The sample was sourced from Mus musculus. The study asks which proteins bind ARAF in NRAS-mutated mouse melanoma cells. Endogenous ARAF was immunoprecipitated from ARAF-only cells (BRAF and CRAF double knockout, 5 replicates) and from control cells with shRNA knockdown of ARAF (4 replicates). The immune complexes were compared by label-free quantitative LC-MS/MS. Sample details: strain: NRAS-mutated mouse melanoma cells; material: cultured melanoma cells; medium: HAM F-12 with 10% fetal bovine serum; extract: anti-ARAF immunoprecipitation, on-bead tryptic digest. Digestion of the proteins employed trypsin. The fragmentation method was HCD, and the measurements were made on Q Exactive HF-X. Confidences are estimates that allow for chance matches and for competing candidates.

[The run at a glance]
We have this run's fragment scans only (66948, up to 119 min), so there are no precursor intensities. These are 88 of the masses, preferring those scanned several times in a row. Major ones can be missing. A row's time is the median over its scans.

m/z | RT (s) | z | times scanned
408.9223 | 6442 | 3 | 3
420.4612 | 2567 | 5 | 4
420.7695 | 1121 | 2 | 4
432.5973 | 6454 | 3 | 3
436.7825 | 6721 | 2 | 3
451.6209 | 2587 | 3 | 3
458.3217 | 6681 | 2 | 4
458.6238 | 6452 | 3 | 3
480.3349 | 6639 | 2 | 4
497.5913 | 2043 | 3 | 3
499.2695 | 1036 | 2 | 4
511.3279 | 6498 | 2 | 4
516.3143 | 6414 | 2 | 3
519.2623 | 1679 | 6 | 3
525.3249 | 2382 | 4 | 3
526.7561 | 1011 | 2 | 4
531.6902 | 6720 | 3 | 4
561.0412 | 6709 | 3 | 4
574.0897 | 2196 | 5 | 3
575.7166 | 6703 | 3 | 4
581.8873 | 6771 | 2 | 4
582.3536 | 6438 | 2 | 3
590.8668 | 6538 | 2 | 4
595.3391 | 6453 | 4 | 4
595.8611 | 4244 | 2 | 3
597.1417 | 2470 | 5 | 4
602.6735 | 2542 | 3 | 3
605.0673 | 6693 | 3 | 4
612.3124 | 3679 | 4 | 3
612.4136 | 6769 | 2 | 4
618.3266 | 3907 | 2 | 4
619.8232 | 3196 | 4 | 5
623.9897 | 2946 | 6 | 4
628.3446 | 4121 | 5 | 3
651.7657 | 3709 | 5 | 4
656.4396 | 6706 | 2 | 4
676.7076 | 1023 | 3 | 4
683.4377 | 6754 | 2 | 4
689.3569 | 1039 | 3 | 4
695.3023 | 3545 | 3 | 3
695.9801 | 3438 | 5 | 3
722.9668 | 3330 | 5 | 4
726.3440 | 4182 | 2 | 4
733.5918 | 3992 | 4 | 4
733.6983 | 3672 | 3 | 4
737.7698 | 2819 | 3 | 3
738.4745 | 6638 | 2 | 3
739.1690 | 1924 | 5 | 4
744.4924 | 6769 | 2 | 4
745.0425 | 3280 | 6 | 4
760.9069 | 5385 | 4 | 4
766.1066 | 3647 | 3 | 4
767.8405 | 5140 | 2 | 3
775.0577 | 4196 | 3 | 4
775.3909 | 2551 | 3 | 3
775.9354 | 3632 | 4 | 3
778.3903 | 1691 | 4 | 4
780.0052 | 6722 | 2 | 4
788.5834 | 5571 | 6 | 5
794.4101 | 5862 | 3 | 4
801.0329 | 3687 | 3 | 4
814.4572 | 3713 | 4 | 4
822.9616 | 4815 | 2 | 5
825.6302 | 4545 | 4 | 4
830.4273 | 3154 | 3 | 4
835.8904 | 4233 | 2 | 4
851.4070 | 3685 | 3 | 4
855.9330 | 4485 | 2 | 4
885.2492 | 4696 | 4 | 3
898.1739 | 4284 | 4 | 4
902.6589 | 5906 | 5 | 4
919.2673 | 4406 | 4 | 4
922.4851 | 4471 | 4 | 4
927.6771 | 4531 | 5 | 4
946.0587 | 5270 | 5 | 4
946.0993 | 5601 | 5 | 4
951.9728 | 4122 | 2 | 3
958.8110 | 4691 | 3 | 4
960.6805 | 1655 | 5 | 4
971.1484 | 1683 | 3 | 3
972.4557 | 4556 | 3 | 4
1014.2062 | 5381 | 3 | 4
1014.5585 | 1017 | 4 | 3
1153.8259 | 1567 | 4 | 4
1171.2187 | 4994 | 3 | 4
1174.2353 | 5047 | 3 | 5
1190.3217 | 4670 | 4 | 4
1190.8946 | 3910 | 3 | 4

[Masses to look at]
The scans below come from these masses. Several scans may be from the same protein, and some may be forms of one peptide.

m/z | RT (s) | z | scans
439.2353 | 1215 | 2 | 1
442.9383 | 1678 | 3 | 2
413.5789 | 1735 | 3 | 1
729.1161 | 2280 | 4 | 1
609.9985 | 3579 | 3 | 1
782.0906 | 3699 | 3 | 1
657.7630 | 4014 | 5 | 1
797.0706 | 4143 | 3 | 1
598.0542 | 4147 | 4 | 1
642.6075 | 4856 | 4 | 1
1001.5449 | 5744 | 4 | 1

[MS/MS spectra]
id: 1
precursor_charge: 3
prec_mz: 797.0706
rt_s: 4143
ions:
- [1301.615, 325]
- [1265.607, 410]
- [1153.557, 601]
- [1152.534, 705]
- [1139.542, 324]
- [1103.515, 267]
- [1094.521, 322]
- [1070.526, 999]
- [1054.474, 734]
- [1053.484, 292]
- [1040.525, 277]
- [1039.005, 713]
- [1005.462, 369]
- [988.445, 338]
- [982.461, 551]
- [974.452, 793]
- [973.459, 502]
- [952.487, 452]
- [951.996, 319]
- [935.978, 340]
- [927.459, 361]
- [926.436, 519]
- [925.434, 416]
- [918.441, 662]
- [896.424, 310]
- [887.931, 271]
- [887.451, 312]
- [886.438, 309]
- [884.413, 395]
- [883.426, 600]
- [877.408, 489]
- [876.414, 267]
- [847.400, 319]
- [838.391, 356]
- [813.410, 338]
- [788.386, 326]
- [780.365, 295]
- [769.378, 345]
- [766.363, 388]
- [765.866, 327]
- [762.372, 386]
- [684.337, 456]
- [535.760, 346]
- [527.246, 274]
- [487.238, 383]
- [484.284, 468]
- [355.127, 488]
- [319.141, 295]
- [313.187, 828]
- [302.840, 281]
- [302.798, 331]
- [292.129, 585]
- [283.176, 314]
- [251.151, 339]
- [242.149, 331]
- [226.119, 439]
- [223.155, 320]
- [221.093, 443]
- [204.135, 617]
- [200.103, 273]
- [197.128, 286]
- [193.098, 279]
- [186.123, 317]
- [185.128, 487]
Putative peptide: LAQLQAAYHQLFQDYDSHIK, probability 99%
Interpreted peaks:
| m/z | ion |
|---|---|
| 185.128 | b2 |
| 313.187 | b3 |
| 484.284 | y4 |
| 762.372 | y6 |
| 765.866 | y12++ |
| 766.363 | y12++ iso1 |
| 838.391 | y13-H2O++ |
| 847.400 | y13++ |
| 877.408 | y7 |
| 887.451 | b15-NH3++ |
| 918.441 | y15++ |
| 973.459 | y16-H2O++ |
| 982.461 | y16++ |
| 988.445 | y8-NH3 |
| 1005.462 | y8 |
| 1039.005 | y17++ |
| 1094.521 | y18-NH3++ |
| 1152.534 | y9 |
| 1265.607 | y10 |

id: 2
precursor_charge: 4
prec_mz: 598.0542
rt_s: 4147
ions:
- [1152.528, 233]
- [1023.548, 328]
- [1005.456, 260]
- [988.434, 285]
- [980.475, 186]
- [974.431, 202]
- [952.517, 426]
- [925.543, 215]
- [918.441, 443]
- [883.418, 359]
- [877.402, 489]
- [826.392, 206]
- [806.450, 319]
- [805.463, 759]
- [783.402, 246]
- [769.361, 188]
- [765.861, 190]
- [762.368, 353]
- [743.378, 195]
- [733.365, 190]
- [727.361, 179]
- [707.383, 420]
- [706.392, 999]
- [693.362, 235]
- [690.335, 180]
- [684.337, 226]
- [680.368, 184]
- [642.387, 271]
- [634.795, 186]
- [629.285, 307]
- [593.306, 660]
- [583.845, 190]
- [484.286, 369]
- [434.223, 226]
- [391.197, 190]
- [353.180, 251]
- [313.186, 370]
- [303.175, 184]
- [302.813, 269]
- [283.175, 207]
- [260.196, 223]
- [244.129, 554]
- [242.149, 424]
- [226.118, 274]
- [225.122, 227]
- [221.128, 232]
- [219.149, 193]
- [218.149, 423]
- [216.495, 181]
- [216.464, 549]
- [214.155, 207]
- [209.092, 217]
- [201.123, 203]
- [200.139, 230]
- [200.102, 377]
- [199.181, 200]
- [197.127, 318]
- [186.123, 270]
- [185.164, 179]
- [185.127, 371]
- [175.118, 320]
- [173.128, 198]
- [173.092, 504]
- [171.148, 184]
Same neutral mass as scan 1, at another charge and at about the same time. The peaks in common include scan 1's b3, y4, y6, y7, y8, y9, y12++ and y15++.
Putative peptide: LAQLQAAYHQLFQDYDSHIK, probability 99%
Interpreted peaks:
| m/z | ion |
|---|---|
| 185.127 | b2 |
| 260.196 | y2 |
| 313.186 | b3 |
| 484.286 | y4 |
| 762.368 | y6 |
| 765.861 | y12++ |
| 877.402 | y7 |
| 918.441 | y15++ |
| 988.434 | y8-NH3 |
| 1005.456 | y8 |
| 1152.528 | y9 |

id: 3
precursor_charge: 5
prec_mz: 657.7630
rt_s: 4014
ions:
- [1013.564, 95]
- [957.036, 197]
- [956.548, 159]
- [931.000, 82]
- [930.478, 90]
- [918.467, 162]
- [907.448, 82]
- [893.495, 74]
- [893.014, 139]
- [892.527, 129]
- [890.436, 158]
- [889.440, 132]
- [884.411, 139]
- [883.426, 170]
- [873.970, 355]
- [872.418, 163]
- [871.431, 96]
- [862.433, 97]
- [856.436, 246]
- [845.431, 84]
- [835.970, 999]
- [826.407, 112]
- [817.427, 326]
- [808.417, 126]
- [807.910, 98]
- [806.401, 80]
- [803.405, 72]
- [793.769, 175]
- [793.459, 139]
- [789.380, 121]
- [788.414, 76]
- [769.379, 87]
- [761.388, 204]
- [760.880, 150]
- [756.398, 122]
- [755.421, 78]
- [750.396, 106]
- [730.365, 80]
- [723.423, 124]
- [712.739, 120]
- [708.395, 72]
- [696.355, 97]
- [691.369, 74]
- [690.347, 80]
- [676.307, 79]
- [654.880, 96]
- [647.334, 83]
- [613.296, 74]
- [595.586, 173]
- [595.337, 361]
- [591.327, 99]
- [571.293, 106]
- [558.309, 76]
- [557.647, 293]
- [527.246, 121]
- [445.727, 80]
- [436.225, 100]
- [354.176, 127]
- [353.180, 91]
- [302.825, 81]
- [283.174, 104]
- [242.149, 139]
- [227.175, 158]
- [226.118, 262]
Putative peptide: QLEQHGLTPQQIQIPQHTTLAIITRYTR, probability 90%
Interpreted peaks:
| m/z | ion |
|---|---|
| 242.149 | b2 |
| 353.180 | b3-H2O |
| 354.176 | PQQ internal |
| 445.727 | b8-NH3++ |
| 557.647 | y14+++ |
| 595.337 | y4 |
| 654.880 | y11++ |
| 676.307 | b6-NH3 |
| 723.423 | y12++ |
| 788.414 | b21+++ |
| 789.380 | b7-NH3 |
| 793.459 | y20+++ |
| 806.401 | b7 |
| 835.970 | y14++ |
| 889.440 | b8-H2O |
| 890.436 | b8-NH3 |
| 892.527 | y15++ |
| 907.448 | b8 |
| 956.548 | y16++ |

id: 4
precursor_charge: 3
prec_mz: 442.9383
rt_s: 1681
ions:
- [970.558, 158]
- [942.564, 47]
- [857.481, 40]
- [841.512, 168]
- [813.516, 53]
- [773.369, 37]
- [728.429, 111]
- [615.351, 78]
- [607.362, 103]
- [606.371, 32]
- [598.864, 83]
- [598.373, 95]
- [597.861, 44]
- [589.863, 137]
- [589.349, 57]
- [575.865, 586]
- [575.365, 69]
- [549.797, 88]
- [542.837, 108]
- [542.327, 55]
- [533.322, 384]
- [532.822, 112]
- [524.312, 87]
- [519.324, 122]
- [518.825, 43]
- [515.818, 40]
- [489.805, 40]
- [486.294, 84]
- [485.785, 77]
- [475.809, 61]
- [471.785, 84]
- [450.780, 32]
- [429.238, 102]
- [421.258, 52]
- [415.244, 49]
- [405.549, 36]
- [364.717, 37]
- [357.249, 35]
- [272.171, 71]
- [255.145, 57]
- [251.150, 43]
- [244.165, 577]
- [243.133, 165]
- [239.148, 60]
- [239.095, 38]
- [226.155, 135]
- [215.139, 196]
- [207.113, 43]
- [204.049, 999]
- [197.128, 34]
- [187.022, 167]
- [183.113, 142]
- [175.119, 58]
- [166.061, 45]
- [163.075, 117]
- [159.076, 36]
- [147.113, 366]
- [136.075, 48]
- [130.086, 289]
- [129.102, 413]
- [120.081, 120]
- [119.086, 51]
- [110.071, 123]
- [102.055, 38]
Putative peptide: IEIAHRHLIPK, probability 99%
Interpreted peaks:
| m/z | ion |
|---|---|
| 102.055 | Imm-E |
| 110.071 | Imm-H |
| 129.102 | y1-H2O |
| 130.086 | y1-NH3 |
| 147.113 | y1 |
| 215.139 | a2 |
| 226.155 | y2-H2O |
| 243.133 | b2 |
| 244.165 | y2 |
| 357.249 | y3 |
| 429.238 | b7++ |
| 450.780 | y7++ |
| 485.785 | b8++ |
| 486.294 | y8++ |
| 533.322 | b9-H2O++ |
| 542.327 | b9++ |
| 542.837 | y9++ |
| 607.362 | y10++ |
| 857.481 | b7 |
| 942.564 | a8 |
| 970.558 | b8 |

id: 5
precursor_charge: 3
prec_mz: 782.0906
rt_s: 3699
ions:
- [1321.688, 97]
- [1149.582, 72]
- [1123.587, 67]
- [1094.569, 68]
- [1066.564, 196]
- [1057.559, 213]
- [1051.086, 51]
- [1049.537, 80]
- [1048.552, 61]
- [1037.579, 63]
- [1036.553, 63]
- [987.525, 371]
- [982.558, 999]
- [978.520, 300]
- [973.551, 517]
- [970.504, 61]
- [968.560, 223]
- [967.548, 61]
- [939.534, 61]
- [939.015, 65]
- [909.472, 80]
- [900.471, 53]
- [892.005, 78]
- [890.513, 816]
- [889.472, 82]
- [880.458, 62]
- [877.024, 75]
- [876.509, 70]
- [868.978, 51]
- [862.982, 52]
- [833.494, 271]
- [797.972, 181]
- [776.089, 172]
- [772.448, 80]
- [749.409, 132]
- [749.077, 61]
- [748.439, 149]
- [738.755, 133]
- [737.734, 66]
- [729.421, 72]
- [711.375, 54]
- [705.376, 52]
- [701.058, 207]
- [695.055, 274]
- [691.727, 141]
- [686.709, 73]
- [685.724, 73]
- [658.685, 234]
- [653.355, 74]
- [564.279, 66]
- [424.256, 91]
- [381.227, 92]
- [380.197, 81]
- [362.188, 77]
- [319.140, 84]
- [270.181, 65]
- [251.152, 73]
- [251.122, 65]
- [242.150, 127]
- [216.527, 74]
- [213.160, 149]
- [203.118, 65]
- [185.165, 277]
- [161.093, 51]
Putative peptide: VLGTPVETIELTEDRRAFAAR, probability 90%
Interpreted peaks:
| m/z | ion |
|---|---|
| 185.165 | a2 |
| 213.160 | b2 |
| 270.181 | b3 |
| 424.256 | y7++ |
| 653.355 | y11++ |
| 711.375 | y19+++ |
| 749.077 | y20+++ |
| 749.409 | y20+++ iso1 |
| 776.089 | precursor-H2O+++ |
| 880.458 | y15-H2O++ |
| 889.472 | y15++ |
| 939.015 | y16++ |
| 978.520 | y17-H2O++ |
| 987.525 | y17++ |
| 1057.559 | y19-H2O++ |
| 1066.564 | y19++ |

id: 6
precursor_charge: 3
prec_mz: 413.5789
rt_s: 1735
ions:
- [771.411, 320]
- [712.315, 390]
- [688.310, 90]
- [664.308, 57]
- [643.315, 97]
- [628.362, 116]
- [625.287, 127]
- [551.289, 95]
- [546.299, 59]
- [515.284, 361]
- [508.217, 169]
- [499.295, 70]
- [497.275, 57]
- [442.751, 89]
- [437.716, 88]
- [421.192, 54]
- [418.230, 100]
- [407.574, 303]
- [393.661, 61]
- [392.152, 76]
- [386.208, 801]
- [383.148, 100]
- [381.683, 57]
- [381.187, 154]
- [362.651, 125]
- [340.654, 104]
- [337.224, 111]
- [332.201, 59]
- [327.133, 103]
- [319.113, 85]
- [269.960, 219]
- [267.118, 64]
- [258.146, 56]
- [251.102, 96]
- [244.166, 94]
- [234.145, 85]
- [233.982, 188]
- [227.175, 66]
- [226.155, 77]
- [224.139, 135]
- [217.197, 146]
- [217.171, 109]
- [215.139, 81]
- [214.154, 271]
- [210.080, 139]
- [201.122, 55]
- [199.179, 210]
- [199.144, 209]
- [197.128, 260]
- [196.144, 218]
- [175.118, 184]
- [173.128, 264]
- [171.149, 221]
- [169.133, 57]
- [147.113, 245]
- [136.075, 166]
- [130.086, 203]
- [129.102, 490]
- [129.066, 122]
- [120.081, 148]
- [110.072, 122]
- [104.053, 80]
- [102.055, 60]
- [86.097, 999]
Putative peptide: QIIIPQRNEK, probability 95%
Interpreted peaks:
| m/z | ion |
|---|---|
| 86.097 | Imm-L/I |
| 102.055 | Imm-E |
| 129.102 | y1-H2O |
| 130.086 | y1-NH3 |
| 147.113 | y1 |
| 214.154 | a2 |
| 224.139 | b2-H2O |
| 258.146 | y2-H2O |
| 337.224 | b3-H2O |
| 386.208 | y6++ |
| 407.574 | precursor-H2O+++ |
| 442.751 | y7++ |
| 499.295 | y8++ |
| 546.299 | y4 |
| 771.411 | y6 |

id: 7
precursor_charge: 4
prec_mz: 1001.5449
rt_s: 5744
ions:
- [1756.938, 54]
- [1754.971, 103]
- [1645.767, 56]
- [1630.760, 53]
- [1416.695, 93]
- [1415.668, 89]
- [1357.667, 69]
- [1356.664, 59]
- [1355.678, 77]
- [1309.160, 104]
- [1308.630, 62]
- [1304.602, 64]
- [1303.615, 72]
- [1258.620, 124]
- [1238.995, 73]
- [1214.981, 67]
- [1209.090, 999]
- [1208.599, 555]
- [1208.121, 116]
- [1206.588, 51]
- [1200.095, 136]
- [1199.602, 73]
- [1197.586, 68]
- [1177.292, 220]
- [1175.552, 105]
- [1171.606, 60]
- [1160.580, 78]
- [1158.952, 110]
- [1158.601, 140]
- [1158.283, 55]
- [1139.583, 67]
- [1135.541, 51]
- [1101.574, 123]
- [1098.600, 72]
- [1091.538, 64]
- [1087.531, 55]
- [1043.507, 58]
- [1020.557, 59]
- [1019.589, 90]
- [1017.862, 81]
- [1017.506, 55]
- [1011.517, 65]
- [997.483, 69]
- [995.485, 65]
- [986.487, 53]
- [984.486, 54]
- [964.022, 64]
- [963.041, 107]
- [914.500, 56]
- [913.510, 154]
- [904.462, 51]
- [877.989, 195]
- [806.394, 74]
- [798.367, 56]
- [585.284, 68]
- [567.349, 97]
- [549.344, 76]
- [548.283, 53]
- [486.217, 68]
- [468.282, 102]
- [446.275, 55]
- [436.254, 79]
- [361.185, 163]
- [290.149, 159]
Putative peptide: AAFALGGLGSGFASTKEELSALVAPAFAHTSQVLIDKSLK, probability 90%
Interpreted peaks:
| m/z | ion |
|---|---|
| 290.149 | b3 |
| 361.185 | b4 |
| 877.989 | y16++ |
| 904.462 | b19++ |
| 913.510 | y17++ |
| 963.041 | y18++ |
| 1019.589 | y19++ |
| 1098.600 | y21++ |
| 1101.574 | y32+++ |
| 1158.283 | y34+++ |
| 1177.292 | y35+++ |
| 1214.981 | y36+++ |
| 1309.160 | b28-H2O++ |
| 1754.971 | y16 |
| 1756.938 | y35-NH3++ |

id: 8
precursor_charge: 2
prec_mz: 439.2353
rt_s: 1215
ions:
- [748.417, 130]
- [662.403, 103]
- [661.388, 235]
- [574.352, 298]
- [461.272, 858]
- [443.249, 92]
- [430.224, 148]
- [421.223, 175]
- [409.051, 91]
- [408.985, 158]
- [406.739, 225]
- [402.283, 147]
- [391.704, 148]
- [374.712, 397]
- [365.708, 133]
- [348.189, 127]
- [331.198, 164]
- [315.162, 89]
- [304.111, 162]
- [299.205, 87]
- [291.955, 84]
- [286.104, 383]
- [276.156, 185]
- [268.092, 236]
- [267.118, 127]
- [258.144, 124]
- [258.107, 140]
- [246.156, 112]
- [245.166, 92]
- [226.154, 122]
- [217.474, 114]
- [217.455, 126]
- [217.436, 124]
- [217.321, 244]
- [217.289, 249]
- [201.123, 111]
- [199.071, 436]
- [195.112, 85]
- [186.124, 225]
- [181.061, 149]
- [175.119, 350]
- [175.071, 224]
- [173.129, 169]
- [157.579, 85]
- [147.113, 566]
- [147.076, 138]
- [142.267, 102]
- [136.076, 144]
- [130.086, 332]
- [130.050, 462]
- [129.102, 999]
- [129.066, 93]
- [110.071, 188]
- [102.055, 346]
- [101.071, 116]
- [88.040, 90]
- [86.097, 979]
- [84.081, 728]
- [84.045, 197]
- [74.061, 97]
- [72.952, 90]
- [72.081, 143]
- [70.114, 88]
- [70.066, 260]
Putative peptide: [+42.0106]-SSSLGKEK, probability 95%
Interpreted peaks:
| m/z | ion |
|---|---|
| 84.045 | Imm-E-H2O |
| 84.081 | Imm-K-NH3 |
| 86.097 | Imm-L/I |
| 102.055 | a1 |
| 129.102 | y1-H2O |
| 130.050 | b1 |
| 130.086 | y1-NH3 |
| 147.076 | SS-CO internal |
| 147.113 | y1 |
| 173.129 | SL-CO internal |
| 175.071 | SS internal |
| 186.124 | GK internal |
| 199.071 | b2-H2O |
| 201.123 | SL internal |
| 258.144 | y2-H2O |
| 276.156 | y2 |
| 286.104 | b3-H2O |
| 299.205 | LGK internal |
| 304.111 | b3 |
| 331.198 | y6++ |
| 365.708 | y7-H2O++ |
| 374.712 | y7++ |
| 430.224 | precursor-H2O++ |
| 461.272 | y4 |
| 574.352 | y5 |
| 661.388 | y6 |
| 748.417 | y7 |

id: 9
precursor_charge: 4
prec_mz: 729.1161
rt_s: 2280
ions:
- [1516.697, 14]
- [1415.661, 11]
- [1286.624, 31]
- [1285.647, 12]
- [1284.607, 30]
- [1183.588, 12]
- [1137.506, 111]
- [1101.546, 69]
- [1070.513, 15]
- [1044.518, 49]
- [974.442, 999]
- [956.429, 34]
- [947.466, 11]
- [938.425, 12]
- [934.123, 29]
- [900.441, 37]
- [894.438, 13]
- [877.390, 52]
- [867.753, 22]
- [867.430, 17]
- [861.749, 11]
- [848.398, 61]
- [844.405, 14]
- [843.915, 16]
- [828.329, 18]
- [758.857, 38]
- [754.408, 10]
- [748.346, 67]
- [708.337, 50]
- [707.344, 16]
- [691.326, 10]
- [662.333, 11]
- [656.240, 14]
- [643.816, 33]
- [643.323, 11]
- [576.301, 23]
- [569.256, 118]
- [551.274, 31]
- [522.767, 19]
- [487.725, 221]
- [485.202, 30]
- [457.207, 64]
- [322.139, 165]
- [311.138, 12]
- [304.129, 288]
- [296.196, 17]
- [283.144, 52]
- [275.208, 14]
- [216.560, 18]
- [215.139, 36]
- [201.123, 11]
Putative peptide: LTVENSPKQETGITEGQGPVGEEEEKK, probability 99%
Interpreted peaks:
| m/z | ion |
|---|---|
| 215.139 | b2 |
| 275.208 | y2 |
| 296.196 | b3-H2O |
| 522.767 | y9++ |
| 551.274 | y10++ |
| 643.816 | y12++ |
| 662.333 | y5 |
| 708.337 | y13++ |
| 758.857 | y14++ |
| 843.915 | y16++ |
| 848.398 | y7 |
| 894.438 | y17++ |
| 900.441 | y25+++ |
| 934.123 | y26+++ |
| 947.466 | y8 |
| 1044.518 | y9 |
| 1101.546 | y10 |
| 1286.624 | y12 |
| 1415.661 | y13 |
| 1516.697 | y14 |
Likely also present: SSFYPEGDQETAK (2+, m/z 729.82): b3 322.139, b4 485.202, y5 576.301, y6 691.326, y7 748.346, y8 877.390, y9 974.442, y10 1137.506

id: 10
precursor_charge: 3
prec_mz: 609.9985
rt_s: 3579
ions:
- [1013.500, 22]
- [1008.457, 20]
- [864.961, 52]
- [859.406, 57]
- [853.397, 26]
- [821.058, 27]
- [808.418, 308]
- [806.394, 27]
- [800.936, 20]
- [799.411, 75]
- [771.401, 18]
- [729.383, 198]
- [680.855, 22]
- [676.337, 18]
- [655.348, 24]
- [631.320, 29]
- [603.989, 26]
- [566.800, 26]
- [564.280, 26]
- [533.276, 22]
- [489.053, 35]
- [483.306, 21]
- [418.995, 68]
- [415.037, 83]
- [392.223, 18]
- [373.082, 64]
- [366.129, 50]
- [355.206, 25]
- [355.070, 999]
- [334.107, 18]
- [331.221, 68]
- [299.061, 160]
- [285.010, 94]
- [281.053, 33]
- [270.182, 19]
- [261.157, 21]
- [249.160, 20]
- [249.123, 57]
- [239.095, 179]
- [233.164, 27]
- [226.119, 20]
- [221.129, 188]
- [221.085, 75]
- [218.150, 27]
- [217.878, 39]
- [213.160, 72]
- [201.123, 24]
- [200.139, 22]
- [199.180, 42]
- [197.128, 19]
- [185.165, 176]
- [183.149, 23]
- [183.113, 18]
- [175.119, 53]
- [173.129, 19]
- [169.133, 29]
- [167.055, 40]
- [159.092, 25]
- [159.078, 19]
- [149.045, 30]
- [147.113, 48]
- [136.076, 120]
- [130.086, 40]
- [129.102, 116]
Compared with scan 5, this peptide measures about 516.28 Da lighter. Shared peaks include that scan's b2 and b3. Shifted by that mass, divided by the ion's charge: that scan's y15++ to 631.320 (y10++ here), y17++ to 729.383 (y12++ here), y19++ to 808.418 (y14++ here).
Putative peptide: VLGTPVETIELTEDRR, probability 99%
Interpreted peaks:
| m/z | ion |
|---|---|
| 175.119 | y1 |
| 185.165 | a2 |
| 213.160 | b2 |
| 270.182 | b3 |
| 331.221 | y2 |
| 566.800 | y9++ |
| 603.989 | precursor-H2O+++ |
| 631.320 | y10++ |
| 676.337 | y5 |
| 680.855 | y11++ |
| 729.383 | y12++ |
| 799.411 | y14-H2O++ |
| 808.418 | y14++ |
| 864.961 | y15++ |

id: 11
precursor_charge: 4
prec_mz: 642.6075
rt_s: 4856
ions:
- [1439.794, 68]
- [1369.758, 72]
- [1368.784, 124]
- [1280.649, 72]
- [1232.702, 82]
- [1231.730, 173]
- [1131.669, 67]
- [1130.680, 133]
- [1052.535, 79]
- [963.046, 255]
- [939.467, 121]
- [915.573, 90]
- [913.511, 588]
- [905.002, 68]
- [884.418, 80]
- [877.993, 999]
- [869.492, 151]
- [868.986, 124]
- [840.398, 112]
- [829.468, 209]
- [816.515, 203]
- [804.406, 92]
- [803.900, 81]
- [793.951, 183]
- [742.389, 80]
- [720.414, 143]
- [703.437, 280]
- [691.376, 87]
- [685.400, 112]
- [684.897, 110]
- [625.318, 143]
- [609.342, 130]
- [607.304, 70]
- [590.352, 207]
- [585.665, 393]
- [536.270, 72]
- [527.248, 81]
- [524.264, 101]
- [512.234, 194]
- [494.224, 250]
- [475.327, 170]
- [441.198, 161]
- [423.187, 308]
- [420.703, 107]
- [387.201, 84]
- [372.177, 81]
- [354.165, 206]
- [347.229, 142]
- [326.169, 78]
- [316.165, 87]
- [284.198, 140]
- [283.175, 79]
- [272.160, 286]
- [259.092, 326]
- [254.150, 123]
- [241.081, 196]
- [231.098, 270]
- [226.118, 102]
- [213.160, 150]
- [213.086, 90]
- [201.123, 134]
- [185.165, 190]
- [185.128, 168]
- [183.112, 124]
Relative to scan 7, the neutral mass is about 1435.75 Da lighter. Shared peaks include that scan's y16++, y17++ and y18++.
Putative peptide: EELSALVAPAFAHTSQVLIDKSLK, probability 99%
Interpreted peaks:
| m/z | ion |
|---|---|
| 183.112 | LS-H2O internal |
| 185.128 | AL internal |
| 185.165 | LV-CO internal |
| 201.123 | LS internal |
| 213.160 | LV internal |
| 231.098 | a2 |
| 241.081 | b2-H2O |
| 254.150 | LSA-H2O internal |
| 259.092 | b2 |
| 272.160 | LSA internal |
| 284.198 | ALV internal |
| 316.165 | PAF internal |
| 347.229 | y3 |
| 354.165 | b3-H2O |
| 372.177 | b3 |
| 387.201 | APAF internal |
| 441.198 | b4-H2O |
| 475.327 | y4 |
| 512.234 | b5-H2O |
| 524.264 | PAFAH internal |
| 585.665 | y16+++ |
| 590.352 | y5 |
| 609.342 | y17+++ |
| 625.318 | b6-H2O |
| 684.897 | y12++ |
| 685.400 | y12++ iso1 |
| 703.437 | y6 |
| 720.414 | y13++ |
| 742.389 | b7 |
| 793.951 | y14++ |
| 816.515 | y7 |
| 829.468 | y15++ |
| 868.986 | y16-H2O++ |
| 869.492 | y16-NH3++ |
| 877.993 | y16++ |
| 905.002 | y17-NH3++ |
| 913.511 | y17++ |
| 963.046 | y18++ |
| 1130.680 | y10 |
| 1231.730 | y11 |
| 1368.784 | y12 |

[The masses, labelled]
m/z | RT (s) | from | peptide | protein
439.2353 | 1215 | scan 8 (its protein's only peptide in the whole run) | [+42.0106]-SSSLGKEK | Shoc2 (rests on one peptide)
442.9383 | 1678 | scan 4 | IEIAHRHLIPK | Lonp2
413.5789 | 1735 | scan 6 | QIIIPQRNEK | Lonp2
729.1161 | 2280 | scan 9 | LTVENSPKQETGITEGQGPVGEEEEKK | Denr
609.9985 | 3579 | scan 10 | VLGTPVETIELTEDRR | Cad
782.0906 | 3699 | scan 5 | VLGTPVETIELTEDRRAFAAR | Cad
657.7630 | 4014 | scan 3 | QLEQHGLTPQQIQIPQHTTLAIITRYTR | Lonp2
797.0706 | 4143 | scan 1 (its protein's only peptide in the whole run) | LAQLQAAYHQLFQDYDSHIK | Ikbkg (rests on one peptide)
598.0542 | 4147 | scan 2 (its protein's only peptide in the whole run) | LAQLQAAYHQLFQDYDSHIK | Ikbkg (rests on one peptide)
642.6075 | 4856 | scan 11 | EELSALVAPAFAHTSQVLIDKSLK | Cad
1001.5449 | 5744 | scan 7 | AAFALGGLGSGFASTKEELSALVAPAFAHTSQVLIDKSLK | Cad

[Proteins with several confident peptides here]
- Scans 3, 4 and 6: 3 peptides of Lon protease homolog 2, peroxisomal (Lonp2, Q9DBN5). These scans cover residues 519-557 and 797-806 of its 852 residues.
- Scans 5, 7, 10 and 11: 4 peptides of Multifunctional protein CAD (Cad, B2RQC6). These scans cover residues 501-521 and 556-595 of its 2225 residues.